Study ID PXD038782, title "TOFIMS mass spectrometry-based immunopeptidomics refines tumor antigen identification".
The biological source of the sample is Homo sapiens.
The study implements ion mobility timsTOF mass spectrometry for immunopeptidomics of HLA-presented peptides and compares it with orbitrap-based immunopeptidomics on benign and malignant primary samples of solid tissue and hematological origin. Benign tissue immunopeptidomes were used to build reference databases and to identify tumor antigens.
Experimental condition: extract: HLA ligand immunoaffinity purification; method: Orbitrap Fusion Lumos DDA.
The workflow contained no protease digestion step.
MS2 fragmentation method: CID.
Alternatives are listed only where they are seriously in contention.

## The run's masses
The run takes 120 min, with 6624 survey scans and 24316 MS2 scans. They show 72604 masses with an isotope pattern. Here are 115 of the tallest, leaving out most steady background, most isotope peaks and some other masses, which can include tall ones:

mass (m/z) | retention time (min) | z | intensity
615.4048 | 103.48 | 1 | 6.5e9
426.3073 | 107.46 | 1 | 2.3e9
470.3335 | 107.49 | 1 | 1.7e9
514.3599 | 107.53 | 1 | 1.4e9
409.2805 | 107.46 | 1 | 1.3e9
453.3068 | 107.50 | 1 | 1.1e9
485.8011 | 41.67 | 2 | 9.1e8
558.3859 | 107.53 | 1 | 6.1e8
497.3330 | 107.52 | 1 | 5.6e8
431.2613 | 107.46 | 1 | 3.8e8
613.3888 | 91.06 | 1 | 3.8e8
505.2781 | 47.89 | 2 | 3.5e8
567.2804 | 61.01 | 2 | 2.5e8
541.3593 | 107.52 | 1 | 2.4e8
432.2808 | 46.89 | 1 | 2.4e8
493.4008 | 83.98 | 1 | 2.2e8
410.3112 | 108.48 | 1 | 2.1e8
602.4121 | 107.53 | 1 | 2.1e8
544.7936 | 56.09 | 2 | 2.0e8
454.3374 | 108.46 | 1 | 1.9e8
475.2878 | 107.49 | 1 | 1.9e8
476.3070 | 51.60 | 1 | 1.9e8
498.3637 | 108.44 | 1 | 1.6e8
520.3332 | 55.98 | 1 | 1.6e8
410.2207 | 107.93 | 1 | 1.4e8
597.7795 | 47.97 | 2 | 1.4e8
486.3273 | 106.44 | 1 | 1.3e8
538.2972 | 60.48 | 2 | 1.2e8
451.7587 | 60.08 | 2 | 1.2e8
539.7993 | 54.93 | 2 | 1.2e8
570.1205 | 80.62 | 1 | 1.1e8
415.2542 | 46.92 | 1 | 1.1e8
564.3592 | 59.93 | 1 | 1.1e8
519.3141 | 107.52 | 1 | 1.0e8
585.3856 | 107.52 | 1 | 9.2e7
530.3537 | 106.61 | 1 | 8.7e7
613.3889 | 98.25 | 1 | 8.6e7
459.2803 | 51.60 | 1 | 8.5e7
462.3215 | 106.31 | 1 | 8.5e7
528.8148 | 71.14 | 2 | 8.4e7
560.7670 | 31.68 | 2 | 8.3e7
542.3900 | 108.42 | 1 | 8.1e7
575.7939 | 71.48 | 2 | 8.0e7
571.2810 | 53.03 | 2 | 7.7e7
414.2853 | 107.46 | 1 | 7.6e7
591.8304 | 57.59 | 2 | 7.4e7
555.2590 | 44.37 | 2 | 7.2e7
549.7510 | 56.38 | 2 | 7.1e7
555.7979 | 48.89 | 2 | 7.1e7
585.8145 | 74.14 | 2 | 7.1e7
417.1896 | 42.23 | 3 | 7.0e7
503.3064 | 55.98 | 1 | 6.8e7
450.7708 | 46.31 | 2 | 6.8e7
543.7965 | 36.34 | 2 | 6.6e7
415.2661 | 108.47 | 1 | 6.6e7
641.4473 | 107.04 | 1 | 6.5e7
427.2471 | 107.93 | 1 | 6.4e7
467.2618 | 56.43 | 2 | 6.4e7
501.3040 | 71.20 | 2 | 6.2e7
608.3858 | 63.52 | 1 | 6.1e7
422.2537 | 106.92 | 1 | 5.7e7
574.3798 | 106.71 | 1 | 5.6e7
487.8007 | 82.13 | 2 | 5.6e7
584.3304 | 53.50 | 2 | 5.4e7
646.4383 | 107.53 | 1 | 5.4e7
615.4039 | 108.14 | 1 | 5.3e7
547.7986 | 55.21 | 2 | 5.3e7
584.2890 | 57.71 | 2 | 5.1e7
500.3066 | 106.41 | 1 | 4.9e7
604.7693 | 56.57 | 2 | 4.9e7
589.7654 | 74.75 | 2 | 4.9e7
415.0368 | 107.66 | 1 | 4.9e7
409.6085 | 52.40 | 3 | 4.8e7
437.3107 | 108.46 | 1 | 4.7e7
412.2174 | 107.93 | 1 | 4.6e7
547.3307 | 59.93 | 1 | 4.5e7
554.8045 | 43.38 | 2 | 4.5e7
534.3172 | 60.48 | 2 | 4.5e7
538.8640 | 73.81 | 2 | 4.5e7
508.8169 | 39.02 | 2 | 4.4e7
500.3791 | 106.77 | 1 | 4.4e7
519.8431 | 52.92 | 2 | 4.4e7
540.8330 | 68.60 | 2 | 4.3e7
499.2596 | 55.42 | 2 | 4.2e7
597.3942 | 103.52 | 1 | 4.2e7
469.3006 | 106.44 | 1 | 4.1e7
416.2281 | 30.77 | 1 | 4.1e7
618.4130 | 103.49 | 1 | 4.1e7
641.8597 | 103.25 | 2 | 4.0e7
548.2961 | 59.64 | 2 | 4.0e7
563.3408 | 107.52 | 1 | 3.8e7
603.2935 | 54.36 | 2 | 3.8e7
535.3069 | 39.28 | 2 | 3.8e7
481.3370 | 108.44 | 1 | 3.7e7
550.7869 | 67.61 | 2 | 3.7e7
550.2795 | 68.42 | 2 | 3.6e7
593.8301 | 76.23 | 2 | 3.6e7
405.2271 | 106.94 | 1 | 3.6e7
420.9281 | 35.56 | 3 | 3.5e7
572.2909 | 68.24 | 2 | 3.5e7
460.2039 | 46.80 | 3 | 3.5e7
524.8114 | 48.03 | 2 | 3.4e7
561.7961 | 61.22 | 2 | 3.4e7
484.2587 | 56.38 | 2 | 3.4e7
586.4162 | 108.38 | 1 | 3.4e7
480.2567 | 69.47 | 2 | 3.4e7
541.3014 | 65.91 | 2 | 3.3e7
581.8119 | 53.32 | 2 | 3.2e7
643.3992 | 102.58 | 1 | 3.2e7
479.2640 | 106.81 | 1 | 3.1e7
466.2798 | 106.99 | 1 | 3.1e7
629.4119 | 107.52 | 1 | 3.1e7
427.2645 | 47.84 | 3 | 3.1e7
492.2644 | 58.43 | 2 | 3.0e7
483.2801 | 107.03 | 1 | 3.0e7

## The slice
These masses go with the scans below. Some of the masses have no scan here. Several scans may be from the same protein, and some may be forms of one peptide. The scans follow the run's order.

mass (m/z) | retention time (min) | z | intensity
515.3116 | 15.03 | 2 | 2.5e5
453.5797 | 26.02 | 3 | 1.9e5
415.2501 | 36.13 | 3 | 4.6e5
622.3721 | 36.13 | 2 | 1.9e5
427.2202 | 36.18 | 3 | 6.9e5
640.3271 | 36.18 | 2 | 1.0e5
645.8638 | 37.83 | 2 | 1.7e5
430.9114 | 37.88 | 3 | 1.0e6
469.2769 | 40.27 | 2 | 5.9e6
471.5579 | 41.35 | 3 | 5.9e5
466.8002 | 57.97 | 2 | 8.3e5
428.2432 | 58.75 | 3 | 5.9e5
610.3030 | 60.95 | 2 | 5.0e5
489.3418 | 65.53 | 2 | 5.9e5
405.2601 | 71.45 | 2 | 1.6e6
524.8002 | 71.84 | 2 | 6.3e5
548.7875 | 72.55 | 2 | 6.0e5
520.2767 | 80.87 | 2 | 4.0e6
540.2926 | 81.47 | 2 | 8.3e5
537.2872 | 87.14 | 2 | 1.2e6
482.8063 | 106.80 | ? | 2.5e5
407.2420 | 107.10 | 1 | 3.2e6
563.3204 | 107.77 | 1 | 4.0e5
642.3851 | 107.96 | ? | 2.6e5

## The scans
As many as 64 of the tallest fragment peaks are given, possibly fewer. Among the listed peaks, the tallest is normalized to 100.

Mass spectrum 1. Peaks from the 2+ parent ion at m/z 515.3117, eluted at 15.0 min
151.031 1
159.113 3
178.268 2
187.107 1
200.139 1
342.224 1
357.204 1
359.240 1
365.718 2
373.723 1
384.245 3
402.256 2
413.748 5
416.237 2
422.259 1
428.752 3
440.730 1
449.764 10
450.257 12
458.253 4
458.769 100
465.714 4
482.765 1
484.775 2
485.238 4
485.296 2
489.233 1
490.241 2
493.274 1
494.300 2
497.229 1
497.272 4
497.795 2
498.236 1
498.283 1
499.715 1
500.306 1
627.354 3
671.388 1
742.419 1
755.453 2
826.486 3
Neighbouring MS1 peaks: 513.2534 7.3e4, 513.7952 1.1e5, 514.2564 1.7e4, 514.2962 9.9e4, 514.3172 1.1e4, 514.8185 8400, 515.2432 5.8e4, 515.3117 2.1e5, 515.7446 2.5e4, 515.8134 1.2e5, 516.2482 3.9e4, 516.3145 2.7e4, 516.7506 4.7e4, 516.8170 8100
Assignment: SVAKERARL
How sure: 0.98
Alternatives: none
From: Prelamin-A/C (LMNA, P02545)
Annotation: y3 359.24 | y7++ 422.26 | b2 187.11 | b6 671.39 | b7 742.42 | b8++ 449.76 | y5-NH3 627.35 | y6-NH3 755.45 | y7-NH3 826.49 | y7-NH3++ 413.75 | b5-H2O 497.27 | a2 159.11

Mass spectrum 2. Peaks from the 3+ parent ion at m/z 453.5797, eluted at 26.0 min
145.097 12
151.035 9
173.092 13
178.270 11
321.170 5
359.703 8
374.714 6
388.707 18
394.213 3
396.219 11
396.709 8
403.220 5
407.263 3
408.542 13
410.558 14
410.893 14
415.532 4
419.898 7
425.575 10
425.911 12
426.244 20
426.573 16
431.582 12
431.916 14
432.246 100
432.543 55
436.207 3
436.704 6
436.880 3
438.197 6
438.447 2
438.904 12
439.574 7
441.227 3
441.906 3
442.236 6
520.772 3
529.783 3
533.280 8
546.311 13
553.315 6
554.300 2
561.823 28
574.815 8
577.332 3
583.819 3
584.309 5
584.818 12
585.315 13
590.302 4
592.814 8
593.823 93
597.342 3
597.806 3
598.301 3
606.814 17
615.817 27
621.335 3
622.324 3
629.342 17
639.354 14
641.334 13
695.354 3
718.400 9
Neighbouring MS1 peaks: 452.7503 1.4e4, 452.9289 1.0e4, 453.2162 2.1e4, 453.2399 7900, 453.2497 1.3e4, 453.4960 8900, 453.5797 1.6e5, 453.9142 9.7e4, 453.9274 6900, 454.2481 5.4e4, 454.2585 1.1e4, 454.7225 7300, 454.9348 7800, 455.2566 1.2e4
Assignment: TAFRNKSM[+15.9949]LFK
How sure: 0.99
Alternatives: none
From: NADH dehydrogenase [ubiquinone] 1 beta subcomplex subunit 1 (NDUFB1, O75438)
Annotation: y3 407.26 | y4 554.30 | y5 641.33 | y5++ 321.17 | y7++ 442.24 | y9++ 593.82 | y9+++ 396.22 | y10++ 629.34 | y10+++ 419.90 | b2 173.09 | b5 590.30 | b6 718.40 | b6++ 359.70 | b7++ 403.22 | b9++ 533.28 | b10++ 606.81 | y5-CH4SO 577.33 | y9-CH4SO++ 561.82 | y9-H2O++ 584.82 | y9-NH3++ 585.32 | y10-CH4SO++ 597.34 | b7-H2O++ 394.21 | b10-H2O++ 597.81 | b10-NH3++ 598.30 | a2 145.10 | p-CH4SO+++ 432.25 | int. FRNK 546.31

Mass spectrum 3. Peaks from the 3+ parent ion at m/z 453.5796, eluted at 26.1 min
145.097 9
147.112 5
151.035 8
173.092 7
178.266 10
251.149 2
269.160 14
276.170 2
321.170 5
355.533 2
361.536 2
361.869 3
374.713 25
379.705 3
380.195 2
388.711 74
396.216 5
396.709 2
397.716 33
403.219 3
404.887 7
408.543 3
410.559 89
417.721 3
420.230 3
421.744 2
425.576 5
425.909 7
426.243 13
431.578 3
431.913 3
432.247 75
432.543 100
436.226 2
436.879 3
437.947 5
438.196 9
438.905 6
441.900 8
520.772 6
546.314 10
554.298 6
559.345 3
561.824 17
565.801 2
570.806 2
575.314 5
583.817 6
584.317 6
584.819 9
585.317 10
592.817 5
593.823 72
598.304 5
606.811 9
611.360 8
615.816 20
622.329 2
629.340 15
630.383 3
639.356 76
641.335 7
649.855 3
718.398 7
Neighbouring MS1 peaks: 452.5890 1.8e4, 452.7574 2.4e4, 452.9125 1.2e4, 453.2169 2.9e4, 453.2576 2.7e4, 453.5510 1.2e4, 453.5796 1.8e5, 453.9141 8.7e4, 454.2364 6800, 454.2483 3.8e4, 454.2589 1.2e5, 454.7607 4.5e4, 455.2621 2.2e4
Same precursor as scan 2 and at about the same time. Recurring here: that scan's b7++, b10++, y4, y5, y5++, y9++, y9+++ and y10++.
Assignment: TAFRNKSM[+15.9949]LFK
How sure: 0.99
Alternatives: none
From: NADH dehydrogenase [ubiquinone] 1 beta subcomplex subunit 1 (NDUFB1, O75438)
Annotation: y1 147.11 | y4 554.30 | y5 641.34 | y5++ 321.17 | y9++ 593.82 | y9+++ 396.22 | y10++ 629.34 | b2 173.09 | b6 718.40 | b7++ 403.22 | b10++ 606.81 | y2-H2O 276.17 | y9-CH4SO++ 561.82 | y9-H2O++ 584.82 | b10-NH3++ 598.30 | a2 145.10 | p-CH4SO+++ 432.25 | y9-H2O++ isotope 585.32

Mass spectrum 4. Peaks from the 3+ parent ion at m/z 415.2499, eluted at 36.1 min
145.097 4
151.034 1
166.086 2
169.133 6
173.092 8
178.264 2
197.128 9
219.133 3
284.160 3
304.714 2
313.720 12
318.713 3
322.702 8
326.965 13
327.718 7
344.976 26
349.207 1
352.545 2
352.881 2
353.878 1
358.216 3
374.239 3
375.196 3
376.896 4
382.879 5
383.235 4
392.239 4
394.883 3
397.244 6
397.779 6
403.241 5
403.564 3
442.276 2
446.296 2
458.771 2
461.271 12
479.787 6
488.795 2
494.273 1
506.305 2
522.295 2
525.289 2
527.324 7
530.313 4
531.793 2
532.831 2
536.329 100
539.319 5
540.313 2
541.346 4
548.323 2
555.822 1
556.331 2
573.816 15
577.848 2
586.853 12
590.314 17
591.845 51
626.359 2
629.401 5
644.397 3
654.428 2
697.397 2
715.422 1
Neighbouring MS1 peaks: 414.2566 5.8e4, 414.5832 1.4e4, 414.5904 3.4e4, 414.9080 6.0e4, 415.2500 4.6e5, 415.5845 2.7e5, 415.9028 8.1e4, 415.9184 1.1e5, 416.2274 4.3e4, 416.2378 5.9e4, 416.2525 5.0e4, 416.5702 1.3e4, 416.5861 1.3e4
Assignment: ATIRVLESVQK
How sure: 0.99
Alternatives: none
From: Paired amphipathic helix protein Sin3b (SIN3B, O75182)
Annotation: y3 374.24 | y4 461.27 | y5 590.31 | y8++ 479.79 | y9++ 536.33 | y10++ 586.85 | b2 173.09 | b4 442.28 | b5 541.35 | b6 654.43 | b6++ 327.72 | b7++ 392.24 | y9-H2O++ 527.32 | y10-H2O++ 577.85 | b6-H2O++ 318.71 | b7-H2O++ 383.24 | b10-H2O++ 540.31 | a2 145.10

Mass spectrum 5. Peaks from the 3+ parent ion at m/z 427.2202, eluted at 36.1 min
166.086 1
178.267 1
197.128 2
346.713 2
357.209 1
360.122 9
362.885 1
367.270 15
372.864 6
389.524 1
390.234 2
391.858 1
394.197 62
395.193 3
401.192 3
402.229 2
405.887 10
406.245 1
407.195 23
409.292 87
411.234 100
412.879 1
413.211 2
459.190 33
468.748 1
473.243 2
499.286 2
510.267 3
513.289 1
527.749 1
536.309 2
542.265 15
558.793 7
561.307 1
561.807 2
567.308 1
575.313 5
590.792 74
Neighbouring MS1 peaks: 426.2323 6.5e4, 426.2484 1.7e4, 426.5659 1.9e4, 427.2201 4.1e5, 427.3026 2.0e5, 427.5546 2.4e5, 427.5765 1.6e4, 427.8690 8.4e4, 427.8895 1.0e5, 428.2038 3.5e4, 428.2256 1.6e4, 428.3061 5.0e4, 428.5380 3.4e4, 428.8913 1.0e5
Assignment: VPM[+15.9949]DERFRTL
How sure: 0.99
Alternatives: none
From: Tyrosine-protein phosphatase non-receptor type 14 (PTPN14, Q15678)
Annotation: y5++ 346.71 | y6++ 411.23 | y7++ 468.75 | y8++ 542.27 | y9++ 590.79 | y9+++ 394.20 | b2 197.13 | b4 459.19 | y6-H2O++ 402.23 | y8-CH4SO++ 510.27 | y9-CH4SO++ 558.79 | b4-CH4SO 395.19 | p-CH4SO+++ 405.89 | int. PM[+15.9949]D 360.12

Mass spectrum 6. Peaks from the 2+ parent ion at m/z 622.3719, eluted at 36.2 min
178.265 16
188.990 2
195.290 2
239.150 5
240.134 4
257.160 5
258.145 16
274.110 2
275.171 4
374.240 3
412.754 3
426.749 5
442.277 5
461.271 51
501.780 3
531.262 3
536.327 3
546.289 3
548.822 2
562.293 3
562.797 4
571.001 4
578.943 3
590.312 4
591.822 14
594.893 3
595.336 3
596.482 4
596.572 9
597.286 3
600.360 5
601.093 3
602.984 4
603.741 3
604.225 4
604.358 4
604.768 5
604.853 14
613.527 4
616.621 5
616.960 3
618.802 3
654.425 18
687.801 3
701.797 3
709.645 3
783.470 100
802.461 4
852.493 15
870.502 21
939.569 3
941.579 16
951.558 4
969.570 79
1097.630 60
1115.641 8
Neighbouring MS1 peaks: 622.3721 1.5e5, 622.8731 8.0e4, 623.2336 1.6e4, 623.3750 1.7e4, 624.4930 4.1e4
Same neutral mass as scan 4, in a different charge state and at about the same time. The peaks in common include scan 4's b4, b6, y3, y4, y5 and y9++.
Assignment: ATIRVLESVQK
How sure: 0.99
Alternatives: none
From: Paired amphipathic helix protein Sin3b (SIN3B, O75182)
Annotation: y2 275.17 | y3 374.24 | y4 461.27 | y5 590.31 | y7 802.46 | y9++ 536.33 | b4 442.28 | b6 654.43 | b7 783.47 | b8 870.50 | b9 969.57 | b10 1097.63 | y2-H2O 257.16 | y2-NH3 258.15 | b8-H2O 852.49 | b8-H2O++ 426.75 | b9-H2O 951.56 | a9 941.58

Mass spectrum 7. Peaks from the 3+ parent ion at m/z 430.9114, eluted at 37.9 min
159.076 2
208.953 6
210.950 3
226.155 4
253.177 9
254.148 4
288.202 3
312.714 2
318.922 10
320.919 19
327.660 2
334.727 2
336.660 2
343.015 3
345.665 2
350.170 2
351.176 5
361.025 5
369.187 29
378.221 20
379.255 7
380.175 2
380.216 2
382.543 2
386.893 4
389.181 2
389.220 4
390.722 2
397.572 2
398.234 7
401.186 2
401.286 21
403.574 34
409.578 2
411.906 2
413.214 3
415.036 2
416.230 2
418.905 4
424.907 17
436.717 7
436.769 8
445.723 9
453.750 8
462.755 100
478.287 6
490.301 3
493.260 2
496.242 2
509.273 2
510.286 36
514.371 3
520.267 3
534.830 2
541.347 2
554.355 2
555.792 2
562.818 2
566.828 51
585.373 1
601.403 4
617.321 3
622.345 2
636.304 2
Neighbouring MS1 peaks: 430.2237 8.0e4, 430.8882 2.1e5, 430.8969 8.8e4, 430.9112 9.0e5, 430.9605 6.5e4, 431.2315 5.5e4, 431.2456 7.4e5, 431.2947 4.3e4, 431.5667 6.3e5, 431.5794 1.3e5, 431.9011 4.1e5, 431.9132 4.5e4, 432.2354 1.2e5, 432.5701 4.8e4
Assignment: GTIM[+15.9949]DRSIILR
How sure: 0.99
Alternatives: none
From: Ubiquitin conjugation factor E4 B (UBE4B, O95155)
Annotation: y2 288.20 | y3 401.29 | y4 514.37 | y5 601.40 | y6++ 379.26 | y7++ 436.77 | y8++ 510.29 | y9++ 566.83 | y9+++ 378.22 | y10+++ 411.91 | b2 159.08 | b6++ 345.67 | b7++ 389.18 | b8++ 445.72 | y8-CH4SO++ 478.29 | y9-CH4SO++ 534.83 | b3-H2O 254.15 | b4-H2O 401.19 | b6-H2O++ 336.66 | b7-H2O++ 380.18 | b8-H2O++ 436.72 | b9-H2O++ 493.26 | p-CH4SO+++ 409.58 | p-H2O+++ 424.91

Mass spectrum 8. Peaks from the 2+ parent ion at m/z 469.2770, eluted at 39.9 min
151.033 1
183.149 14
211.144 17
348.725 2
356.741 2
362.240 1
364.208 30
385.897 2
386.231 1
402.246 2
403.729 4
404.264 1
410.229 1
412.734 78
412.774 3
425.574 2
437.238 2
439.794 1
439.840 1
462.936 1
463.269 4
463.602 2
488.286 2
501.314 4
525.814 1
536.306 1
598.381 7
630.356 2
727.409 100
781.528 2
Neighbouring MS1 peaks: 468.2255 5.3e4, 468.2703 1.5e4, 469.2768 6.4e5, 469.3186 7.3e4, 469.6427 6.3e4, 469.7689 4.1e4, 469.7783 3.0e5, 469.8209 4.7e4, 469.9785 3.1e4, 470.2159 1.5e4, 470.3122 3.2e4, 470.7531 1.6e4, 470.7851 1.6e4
Assignment: LPPEVNRI
How sure: 0.99
Alternatives: none
From: Splicing factor 3B subunit 6 (SF3B6, Q9Y3B4)
Annotation: y3 402.25 | y4 501.31 | y5 630.36 | y6 727.41 | y6++ 364.21 | y7++ 412.73 | b2 211.14 | b4 437.24 | b5 536.31 | b7++ 403.73 | a2 183.15

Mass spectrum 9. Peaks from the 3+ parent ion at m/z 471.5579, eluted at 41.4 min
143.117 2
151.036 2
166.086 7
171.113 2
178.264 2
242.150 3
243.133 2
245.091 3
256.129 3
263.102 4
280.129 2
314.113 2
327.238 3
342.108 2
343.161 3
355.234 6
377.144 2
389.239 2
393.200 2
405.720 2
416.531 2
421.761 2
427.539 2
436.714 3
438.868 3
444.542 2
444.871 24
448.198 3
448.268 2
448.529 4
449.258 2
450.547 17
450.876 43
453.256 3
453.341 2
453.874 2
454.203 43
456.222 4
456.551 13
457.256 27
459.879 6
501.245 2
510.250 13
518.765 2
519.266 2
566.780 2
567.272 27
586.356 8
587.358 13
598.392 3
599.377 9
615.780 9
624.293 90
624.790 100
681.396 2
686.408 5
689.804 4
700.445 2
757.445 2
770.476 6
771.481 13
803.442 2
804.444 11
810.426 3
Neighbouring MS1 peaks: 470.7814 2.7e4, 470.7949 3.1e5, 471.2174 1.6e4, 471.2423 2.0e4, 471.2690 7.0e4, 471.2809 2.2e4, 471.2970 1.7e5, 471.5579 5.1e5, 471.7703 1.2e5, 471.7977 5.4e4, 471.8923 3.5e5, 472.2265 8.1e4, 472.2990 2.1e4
Assignment: KYINEHSFNNF
How sure: 0.99
Alternatives: none
From: Adenylate cyclase type 5 (ADCY5, O95622)
Annotation: y1 166.09 | y2 280.13 | b6++ 393.20 | b7++ 436.71 | b8++ 510.25 | b9++ 567.27 | b10++ 624.29 | y2-NH3 263.10 | y3-NH3 377.14 | b8-H2O++ 501.25 | b10-NH3++ 615.78 | b10++ isotope 624.79
Another precursor seems to contribute: AVALPLQTK [z=2] - b2 171.11 | b3 242.15 | b4 355.23 | y5 586.36 | y7 770.48

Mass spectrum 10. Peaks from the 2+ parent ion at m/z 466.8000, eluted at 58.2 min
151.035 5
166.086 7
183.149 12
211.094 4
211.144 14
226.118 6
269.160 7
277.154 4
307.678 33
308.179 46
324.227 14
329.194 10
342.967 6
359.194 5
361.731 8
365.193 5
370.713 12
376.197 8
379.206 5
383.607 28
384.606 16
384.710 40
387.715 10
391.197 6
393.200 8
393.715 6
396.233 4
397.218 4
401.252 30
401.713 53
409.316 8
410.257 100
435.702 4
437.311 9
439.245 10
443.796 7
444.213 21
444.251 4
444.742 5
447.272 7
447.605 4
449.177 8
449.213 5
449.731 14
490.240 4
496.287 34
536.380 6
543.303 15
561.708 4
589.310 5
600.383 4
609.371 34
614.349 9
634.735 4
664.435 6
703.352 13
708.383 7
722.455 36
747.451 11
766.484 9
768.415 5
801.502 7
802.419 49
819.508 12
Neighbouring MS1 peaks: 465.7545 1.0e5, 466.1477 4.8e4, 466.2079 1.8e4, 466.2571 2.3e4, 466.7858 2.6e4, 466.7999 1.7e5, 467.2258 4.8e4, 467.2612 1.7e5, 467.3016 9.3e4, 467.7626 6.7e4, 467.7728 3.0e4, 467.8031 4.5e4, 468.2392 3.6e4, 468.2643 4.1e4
Assignment: LPILVQHI
How sure: 0.95
Alternatives: none
From: Myb-binding protein 1A (MYBBP1A, Q9BQG0)
Annotation: y2 269.16 | y3 397.22 | y4 496.29 | y5 609.37 | y6 722.46 | y6++ 361.73 | y7 819.51 | y7++ 410.26 | b2 211.14 | b3 324.23 | b4 437.31 | b5 536.38 | b6 664.44 | b7 801.50 | b7++ 401.25 | y3-H2O 379.21 | a2 183.15 | a4 409.32 | int. VQH 365.19
Another precursor seems to contribute: DAFRVNVI [z=2] - b4 490.24 | b5 589.31 | y5 600.38 | b6 703.35 | y6 747.45 | b7 802.42

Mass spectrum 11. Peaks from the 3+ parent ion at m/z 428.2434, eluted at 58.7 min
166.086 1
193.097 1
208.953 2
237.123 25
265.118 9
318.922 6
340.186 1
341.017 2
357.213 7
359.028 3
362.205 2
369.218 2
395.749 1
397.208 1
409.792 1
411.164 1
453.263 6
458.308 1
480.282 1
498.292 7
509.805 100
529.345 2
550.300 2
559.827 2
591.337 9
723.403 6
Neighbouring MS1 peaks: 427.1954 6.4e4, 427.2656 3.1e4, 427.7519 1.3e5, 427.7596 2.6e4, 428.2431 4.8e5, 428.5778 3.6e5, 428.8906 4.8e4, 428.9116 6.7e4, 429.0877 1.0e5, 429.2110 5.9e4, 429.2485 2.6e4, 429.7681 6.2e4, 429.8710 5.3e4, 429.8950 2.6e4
Assignment: TYLDQVKIRF
How sure: 0.99
Alternatives: none
From: Paired amphipathic helix protein Sin3b (SIN3B, O75182)
Annotation: y1 166.09 | y6++ 395.75 | y7++ 453.26 | y8++ 509.81 | y9++ 591.34 | b2 265.12 | a2 237.12

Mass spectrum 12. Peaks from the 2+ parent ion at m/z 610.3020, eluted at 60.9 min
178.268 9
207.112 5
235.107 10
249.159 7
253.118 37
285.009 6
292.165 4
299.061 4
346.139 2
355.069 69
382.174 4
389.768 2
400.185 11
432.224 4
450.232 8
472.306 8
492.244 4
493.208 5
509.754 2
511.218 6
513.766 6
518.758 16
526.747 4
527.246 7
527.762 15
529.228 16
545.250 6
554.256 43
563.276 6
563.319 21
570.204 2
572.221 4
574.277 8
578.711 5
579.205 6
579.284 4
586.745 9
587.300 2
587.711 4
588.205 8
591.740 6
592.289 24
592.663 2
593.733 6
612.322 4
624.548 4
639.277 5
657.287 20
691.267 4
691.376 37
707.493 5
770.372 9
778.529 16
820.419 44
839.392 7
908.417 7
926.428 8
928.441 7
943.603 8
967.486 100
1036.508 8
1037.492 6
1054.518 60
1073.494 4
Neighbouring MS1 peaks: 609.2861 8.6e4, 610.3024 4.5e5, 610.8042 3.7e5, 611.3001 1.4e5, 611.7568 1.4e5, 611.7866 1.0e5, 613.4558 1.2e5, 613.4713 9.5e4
Assignment: KYGTLQEFSF
How sure: 0.99
Alternatives: none
From: Paired amphipathic helix protein Sin3b (SIN3B, O75182)
Annotation: y2 253.12 | y3 400.19 | y4 529.23 | y5 657.29 | y6 770.37 | y8 928.44 | b2 292.17 | b4 450.23 | b5 563.32 | b6 691.38 | b7 820.42 | b8 967.49 | b9 1054.52 | b9++ 527.76 | y2-H2O 235.11 | y3-H2O 382.17 | y4-H2O 511.22 | y5-H2O 639.28 | y9-H2O 1073.49 | b4-H2O 432.22 | b9-H2O 1036.51 | b9-NH3 1037.49 | b9-H2O++ 518.76

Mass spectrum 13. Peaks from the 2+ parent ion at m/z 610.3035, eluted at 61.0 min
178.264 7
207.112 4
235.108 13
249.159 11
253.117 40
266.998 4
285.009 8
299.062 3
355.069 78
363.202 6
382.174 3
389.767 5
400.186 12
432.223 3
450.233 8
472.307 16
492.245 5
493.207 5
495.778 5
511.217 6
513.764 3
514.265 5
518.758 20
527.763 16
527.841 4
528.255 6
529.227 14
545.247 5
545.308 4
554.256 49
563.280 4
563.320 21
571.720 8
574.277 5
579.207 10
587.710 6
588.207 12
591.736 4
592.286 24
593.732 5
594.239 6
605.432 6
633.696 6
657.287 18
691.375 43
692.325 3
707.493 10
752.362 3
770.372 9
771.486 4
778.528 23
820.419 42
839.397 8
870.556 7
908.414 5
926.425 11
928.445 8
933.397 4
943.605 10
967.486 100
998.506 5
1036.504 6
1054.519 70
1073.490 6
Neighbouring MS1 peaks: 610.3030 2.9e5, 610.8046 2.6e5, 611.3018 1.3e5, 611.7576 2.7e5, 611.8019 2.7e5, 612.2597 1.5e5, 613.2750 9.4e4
Same precursor as scan 12 and at about the same time. The peaks in common include that scan's b9, b9++, y2, y3, y4, y5, y6 and y8.
Assignment: KYGTLQEFSF
How sure: 0.99
Alternatives: none
From: Paired amphipathic helix protein Sin3b (SIN3B, O75182)
Annotation: y2 253.12 | y3 400.19 | y4 529.23 | y5 657.29 | y6 770.37 | y8 928.45 | b4 450.23 | b5 563.32 | b6 691.38 | b7 820.42 | b8 967.49 | b9 1054.52 | b9++ 527.76 | y2-H2O 235.11 | y3-H2O 382.17 | y4-H2O 511.22 | y6-H2O 752.36 | y9-H2O 1073.49 | b4-H2O 432.22 | b5-H2O 545.31 | b9-H2O 1036.50 | b9-H2O++ 518.76

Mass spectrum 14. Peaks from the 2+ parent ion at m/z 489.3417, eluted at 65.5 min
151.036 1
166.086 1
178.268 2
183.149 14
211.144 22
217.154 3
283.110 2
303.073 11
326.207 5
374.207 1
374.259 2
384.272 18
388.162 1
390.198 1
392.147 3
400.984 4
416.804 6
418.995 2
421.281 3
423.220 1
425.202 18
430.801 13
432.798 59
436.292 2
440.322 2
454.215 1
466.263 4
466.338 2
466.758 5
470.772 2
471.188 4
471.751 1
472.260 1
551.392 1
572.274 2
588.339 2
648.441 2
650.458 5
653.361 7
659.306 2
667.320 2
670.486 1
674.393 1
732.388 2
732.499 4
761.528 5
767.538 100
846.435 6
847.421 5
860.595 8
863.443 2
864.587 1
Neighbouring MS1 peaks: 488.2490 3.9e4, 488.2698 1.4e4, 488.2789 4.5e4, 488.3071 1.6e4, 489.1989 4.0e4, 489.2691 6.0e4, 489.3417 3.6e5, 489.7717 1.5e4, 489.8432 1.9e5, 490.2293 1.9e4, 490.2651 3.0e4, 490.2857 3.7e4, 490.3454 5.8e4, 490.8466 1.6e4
Assignment: LPPIKVLVV
How sure: 0.99
Alternatives: none
From: Interleukin-17 receptor B (IL17RB, Q9NRM6)
Annotation: y2 217.15 | y6 670.49 | y7 767.54 | y7++ 384.27 | y8 864.59 | y8++ 432.80 | b2 211.14 | b4 421.28 | b6 648.44 | b7 761.53 | b8 860.60 | b8++ 430.80 | a2 183.15 | int. PPIK 436.29 | int. KVLV 440.32 | int. PIKVL 551.39 | int. PIKVLV 650.46

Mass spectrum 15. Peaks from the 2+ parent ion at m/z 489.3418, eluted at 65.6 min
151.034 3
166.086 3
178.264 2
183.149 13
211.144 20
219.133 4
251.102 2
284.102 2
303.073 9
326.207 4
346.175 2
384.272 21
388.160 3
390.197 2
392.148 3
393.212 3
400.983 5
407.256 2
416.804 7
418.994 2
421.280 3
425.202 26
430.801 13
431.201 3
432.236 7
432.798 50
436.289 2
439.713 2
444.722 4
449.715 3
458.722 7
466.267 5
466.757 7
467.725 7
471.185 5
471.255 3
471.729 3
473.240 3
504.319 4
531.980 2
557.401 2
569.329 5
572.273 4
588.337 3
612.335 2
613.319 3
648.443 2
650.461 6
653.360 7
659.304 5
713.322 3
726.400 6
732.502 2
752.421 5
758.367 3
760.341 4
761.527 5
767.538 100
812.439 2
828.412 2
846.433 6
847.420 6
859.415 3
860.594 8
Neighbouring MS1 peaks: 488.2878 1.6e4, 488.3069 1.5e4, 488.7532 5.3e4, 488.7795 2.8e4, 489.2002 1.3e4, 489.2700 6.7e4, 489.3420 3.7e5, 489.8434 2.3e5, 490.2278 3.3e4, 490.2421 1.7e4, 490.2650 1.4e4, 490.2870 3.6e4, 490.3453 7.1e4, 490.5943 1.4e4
Same precursor as scan 14 and at about the same time. Shared peaks include scan 14's b4, b6, b7, b8, b8++, y7, y7++ and y8++.
Assignment: LPPIKVLVV
How sure: 0.99
Alternatives: none
From: Interleukin-17 receptor B (IL17RB, Q9NRM6)
Annotation: y5 557.40 | y7 767.54 | y7++ 384.27 | y8++ 432.80 | b2 211.14 | b4 421.28 | b6 648.44 | b7 761.53 | b8 860.59 | b8++ 430.80 | a2 183.15 | int. PPIK 436.29 | int. PIKVLV 650.46

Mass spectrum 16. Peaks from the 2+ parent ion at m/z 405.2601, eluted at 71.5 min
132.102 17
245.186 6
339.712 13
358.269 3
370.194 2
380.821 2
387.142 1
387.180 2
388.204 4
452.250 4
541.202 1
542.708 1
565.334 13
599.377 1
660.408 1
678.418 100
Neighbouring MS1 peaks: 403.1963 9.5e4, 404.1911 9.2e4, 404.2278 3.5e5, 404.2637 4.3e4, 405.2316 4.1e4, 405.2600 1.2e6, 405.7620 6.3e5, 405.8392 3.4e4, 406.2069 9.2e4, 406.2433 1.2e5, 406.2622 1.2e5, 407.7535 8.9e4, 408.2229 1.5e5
Assignment: PLSPGLLL
How sure: 0.60
Alternatives: IPPGSILL (confidence 0.10); IPPGSILI (confidence 0.10)
Annotation under the best match: y1 132.10 | y2 245.19 | y3 358.27 | y6 599.38 | b5 452.25 | b6 565.33 | b7 678.42 | b7-H2O 660.41

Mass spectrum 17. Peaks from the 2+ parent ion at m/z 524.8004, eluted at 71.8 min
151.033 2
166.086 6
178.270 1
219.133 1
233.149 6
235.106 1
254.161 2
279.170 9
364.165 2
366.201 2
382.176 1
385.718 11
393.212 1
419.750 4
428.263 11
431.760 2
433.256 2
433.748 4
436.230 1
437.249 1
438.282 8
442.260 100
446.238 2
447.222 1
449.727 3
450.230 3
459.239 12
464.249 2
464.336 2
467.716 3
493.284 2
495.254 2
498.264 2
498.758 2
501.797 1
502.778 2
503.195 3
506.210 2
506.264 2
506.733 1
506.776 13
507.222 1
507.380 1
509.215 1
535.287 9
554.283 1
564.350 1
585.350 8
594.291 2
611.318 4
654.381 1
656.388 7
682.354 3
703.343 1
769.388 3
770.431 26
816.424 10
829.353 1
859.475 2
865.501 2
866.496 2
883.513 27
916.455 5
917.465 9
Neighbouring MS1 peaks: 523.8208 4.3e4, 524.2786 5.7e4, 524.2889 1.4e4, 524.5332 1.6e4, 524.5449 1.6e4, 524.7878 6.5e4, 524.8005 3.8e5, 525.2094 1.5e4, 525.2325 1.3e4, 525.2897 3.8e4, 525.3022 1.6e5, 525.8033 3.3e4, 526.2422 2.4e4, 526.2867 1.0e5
Assignment: RPALFANLF
How sure: 0.99
Alternatives: none
From: Myb-binding protein 1A (MYBBP1A, Q9BQG0)
Annotation: y1 166.09 | y2 279.17 | y3 393.21 | y4 464.25 | y5 611.32 | b2 254.16 | b4 438.28 | b5 585.35 | b6 656.39 | b7 770.43 | b7++ 385.72 | b8 883.51 | b8++ 442.26 | y4-H2O 446.24 | y4-NH3 447.22 | y5-NH3 594.29 | b8-H2O 865.50 | b8-H2O++ 433.26 | b8-NH3++ 433.75

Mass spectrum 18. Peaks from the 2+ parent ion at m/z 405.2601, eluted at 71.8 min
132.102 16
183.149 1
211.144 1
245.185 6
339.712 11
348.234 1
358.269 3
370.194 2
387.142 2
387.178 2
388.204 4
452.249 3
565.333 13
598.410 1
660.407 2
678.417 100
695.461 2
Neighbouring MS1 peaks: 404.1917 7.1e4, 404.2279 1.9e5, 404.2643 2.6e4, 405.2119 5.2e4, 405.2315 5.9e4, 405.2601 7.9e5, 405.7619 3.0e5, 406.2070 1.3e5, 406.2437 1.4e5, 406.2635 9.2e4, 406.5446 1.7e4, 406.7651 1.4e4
Assignment: PLSPGLLL
How sure: 0.70
Alternatives: IPPGSILL (confidence 0.05); IPPGSILI (confidence 0.05)
Annotation under the best match: y1 132.10 | y2 245.19 | y3 358.27 | b2 211.14 | b5 452.25 | b6 565.33 | b7 678.42 | b7-H2O 660.41 | a2 183.15

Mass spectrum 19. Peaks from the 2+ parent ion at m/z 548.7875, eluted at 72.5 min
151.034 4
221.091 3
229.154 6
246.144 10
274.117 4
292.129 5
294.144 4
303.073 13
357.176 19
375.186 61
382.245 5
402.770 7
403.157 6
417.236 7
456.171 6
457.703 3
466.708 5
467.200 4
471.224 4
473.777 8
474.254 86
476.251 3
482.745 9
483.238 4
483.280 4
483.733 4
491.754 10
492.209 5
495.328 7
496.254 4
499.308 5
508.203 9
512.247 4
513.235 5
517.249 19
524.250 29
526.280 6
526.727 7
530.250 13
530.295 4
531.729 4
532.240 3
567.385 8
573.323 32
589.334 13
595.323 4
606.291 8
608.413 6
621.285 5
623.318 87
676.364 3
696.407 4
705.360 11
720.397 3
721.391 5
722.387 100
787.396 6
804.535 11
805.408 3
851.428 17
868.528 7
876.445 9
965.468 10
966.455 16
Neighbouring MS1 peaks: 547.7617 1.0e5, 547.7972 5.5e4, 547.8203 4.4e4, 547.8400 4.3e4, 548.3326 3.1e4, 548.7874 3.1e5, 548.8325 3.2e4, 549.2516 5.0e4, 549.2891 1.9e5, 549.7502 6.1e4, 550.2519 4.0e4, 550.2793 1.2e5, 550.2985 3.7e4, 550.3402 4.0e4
Assignment: FYNVVVENL
How sure: 0.99
Alternatives: none
From: Oncostatin-M-specific receptor subunit beta (OSMR, Q99650)
Annotation: y2 246.14 | y3 375.19 | y4 474.25 | y5 573.32 | b4 524.25 | b5 623.32 | b6 722.39 | b7 851.43 | b8 965.47 | y3-H2O 357.18 | b5-NH3 606.29 | b6-NH3 705.36 | a4 496.25 | a5 595.32 | int. YNVV 476.25

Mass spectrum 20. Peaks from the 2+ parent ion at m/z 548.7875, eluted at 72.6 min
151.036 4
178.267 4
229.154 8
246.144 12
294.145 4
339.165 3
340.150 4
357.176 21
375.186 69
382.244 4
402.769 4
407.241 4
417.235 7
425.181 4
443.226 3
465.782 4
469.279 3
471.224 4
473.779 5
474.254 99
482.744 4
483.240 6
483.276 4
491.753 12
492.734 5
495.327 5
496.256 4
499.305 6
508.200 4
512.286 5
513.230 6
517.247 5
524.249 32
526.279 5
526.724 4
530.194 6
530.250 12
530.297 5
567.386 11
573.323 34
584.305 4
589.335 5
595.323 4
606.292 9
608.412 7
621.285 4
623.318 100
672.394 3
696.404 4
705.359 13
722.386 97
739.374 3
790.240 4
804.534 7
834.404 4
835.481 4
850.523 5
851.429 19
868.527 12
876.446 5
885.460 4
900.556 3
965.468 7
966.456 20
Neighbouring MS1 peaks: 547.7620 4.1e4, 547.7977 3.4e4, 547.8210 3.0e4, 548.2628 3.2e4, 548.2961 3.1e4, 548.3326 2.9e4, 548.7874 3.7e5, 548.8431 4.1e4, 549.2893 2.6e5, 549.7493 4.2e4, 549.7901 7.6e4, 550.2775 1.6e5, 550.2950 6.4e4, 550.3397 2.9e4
The same precursor as scan 19 and at about the same time. Recurring here: scan 19's b5, b6, b7, b8, y2, y3, y4 and y5.
Assignment: FYNVVVENL
How sure: 0.99
Alternatives: none
From: Oncostatin-M-specific receptor subunit beta (OSMR, Q99650)
Annotation: y2 246.14 | y3 375.19 | y4 474.25 | y5 573.32 | y6 672.39 | b3 425.18 | b4 524.25 | b5 623.32 | b6 722.39 | b7 851.43 | b8 965.47 | y3-H2O 357.18 | b5-NH3 606.29 | b6-NH3 705.36 | b7-NH3 834.40 | a4 496.26 | a5 595.32

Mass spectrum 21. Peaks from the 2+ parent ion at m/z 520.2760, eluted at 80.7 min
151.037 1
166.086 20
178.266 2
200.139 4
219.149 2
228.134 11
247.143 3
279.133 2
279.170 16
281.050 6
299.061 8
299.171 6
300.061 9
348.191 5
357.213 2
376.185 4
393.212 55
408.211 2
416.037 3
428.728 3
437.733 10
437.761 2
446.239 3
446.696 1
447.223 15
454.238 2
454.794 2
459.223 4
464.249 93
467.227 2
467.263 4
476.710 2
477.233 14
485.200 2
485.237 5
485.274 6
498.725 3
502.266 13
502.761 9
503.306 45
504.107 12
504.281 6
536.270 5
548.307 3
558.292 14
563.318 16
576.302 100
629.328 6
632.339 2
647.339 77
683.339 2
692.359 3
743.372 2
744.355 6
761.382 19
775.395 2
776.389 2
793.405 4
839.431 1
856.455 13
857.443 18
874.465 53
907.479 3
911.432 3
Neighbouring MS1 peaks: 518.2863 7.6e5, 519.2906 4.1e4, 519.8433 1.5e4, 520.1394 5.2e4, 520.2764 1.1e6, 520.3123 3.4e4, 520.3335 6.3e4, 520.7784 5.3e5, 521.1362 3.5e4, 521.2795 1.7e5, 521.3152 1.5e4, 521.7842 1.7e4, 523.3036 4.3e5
Assignment: VFTEVANLF
How sure: 0.99
Alternatives: none
From: Paired amphipathic helix protein Sin3b (SIN3B, O75182)
Annotation: y1 166.09 | y2 279.17 | y3 393.21 | y4 464.25 | y5 563.32 | y6 692.36 | y7 793.41 | b2 247.14 | b3 348.19 | b4 477.23 | b5 576.30 | b6 647.34 | b7 761.38 | b8 874.47 | y3-NH3 376.19 | y4-H2O 446.24 | y4-NH3 447.22 | y7-H2O 775.40 | b4-H2O 459.22 | b5-H2O 558.29 | b6-H2O 629.33 | b7-H2O 743.37 | b7-NH3 744.36 | b8-H2O 856.46 | b8-NH3 857.44 | a2 219.15 | a5 548.31 | int. NL-CO 200.14 | int. NL 228.13 | int. ANL 299.17

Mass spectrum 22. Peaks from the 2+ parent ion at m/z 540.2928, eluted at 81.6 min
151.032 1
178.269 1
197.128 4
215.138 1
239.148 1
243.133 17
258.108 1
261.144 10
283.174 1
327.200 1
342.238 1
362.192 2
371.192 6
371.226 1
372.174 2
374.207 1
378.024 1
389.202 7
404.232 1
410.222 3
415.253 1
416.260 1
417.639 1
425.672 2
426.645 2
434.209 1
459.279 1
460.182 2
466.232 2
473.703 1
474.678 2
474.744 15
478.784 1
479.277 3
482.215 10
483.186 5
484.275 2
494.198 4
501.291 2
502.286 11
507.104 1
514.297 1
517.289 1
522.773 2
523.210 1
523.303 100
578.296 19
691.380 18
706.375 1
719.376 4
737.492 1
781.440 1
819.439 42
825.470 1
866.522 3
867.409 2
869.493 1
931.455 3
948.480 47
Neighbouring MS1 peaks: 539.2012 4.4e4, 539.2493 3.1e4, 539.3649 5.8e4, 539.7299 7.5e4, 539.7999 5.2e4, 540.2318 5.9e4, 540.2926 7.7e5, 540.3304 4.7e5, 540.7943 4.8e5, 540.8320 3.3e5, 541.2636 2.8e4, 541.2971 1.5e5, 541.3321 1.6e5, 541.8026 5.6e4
Assignment: LPYGFIQEL
How sure: 0.99
Alternatives: none
From: Ubiquitin conjugation factor E4 B (UBE4B, O95155)
Annotation: y2 261.14 | y3 389.20 | y4 502.29 | y6 706.38 | b3 374.21 | b5 578.30 | b6 691.38 | b7 819.44 | b8 948.48 | y2-H2O 243.13 | y3-H2O 371.19 | y3-NH3 372.17 | y4-H2O 484.28 | b8-NH3 931.46 | int. QE 258.11

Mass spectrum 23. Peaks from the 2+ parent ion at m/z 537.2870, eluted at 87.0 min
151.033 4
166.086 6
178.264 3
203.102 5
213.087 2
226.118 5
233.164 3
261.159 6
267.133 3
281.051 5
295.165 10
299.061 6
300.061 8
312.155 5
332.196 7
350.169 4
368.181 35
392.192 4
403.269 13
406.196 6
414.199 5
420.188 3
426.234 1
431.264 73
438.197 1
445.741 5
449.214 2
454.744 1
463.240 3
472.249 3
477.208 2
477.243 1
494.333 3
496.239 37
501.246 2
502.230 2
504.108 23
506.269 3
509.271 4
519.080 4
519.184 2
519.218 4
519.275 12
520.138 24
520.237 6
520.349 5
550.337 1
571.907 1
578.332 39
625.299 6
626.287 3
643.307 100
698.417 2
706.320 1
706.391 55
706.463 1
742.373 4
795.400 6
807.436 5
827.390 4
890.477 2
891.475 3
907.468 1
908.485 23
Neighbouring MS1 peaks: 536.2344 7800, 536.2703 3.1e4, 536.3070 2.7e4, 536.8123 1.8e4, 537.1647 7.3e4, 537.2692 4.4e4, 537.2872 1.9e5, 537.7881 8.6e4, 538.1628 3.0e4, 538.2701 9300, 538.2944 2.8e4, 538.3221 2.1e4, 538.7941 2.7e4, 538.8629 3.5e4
Assignment: LFAVFQTTF
How sure: 0.99
Alternatives: none
From: Oncostatin-M-specific receptor subunit beta (OSMR, Q99650)
Annotation: y1 166.09 | y2 267.13 | y3 368.18 | y4 496.24 | y5 643.31 | y6 742.37 | b2 261.16 | b3 332.20 | b4 431.26 | b5 578.33 | b6 706.39 | b7 807.44 | b8 908.49 | y3-H2O 350.17 | y5-H2O 625.30 | y7-H2O 795.40 | b8-H2O 890.48 | a2 233.16 | a4 403.27 | a5 550.34 | int. TT 203.10

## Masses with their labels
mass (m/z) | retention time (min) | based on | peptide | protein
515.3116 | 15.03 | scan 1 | SVAKERARL | LMNA
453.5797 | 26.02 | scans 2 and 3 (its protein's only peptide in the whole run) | TAFRNKSM[+15.9949]LFK | NDUFB1 (rests on one peptide)
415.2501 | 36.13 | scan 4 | ATIRVLESVQK | SIN3B
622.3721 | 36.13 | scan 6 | ATIRVLESVQK | SIN3B
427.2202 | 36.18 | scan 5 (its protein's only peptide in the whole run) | VPM[+15.9949]DERFRTL | PTPN14 (rests on one peptide)
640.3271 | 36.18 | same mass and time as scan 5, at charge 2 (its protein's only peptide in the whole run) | VPM[+15.9949]DERFRTL | PTPN14 (rests on one peptide)
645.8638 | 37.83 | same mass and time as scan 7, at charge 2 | GTIM[+15.9949]DRSIILR | UBE4B
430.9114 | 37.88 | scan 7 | GTIM[+15.9949]DRSIILR | UBE4B
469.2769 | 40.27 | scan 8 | LPPEVNRI | SF3B6
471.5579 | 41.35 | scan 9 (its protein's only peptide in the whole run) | KYINEHSFNNF | ADCY5 (rests on one peptide)
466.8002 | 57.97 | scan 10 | LPILVQHI | MYBBP1A
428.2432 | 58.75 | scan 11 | TYLDQVKIRF | SIN3B
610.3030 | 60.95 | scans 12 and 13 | KYGTLQEFSF | SIN3B
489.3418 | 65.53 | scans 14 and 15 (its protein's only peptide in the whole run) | LPPIKVLVV | IL17RB (rests on one peptide)
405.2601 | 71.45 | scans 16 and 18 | PLSPGLLL (uncertain) | -
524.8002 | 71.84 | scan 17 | RPALFANLF | MYBBP1A
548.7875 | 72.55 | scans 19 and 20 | FYNVVVENL | OSMR
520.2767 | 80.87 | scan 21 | VFTEVANLF | SIN3B
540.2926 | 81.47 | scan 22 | LPYGFIQEL | UBE4B
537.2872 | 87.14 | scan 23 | LFAVFQTTF | OSMR
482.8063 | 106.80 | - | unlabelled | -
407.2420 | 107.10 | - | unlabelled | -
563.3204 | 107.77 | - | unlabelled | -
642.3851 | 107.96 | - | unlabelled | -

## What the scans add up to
- Scans 4, 6, 11, 12, 13 and 21: 4 peptides of Paired amphipathic helix protein Sin3b (SIN3B, O75182). These scans cover residues 46-55, 213-221, 301-310 and 503-513 of its 1162 residues.
- Scans 7 and 22: 2 peptides of Ubiquitin conjugation factor E4 B (UBE4B, O95155). These scans cover residues 497-505 and 1250-1260 of its 1302 residues.
- Scans 10 and 17: 2 peptides of Myb-binding protein 1A (MYBBP1A, Q9BQG0). These scans cover residues 130-138 and 1013-1020 of its 1328 residues.
- Scans 19, 20 and 23: 2 peptides of Oncostatin-M-specific receptor subunit beta (OSMR, Q99650). These scans cover residues 3-11 and 467-475 of its 979 residues.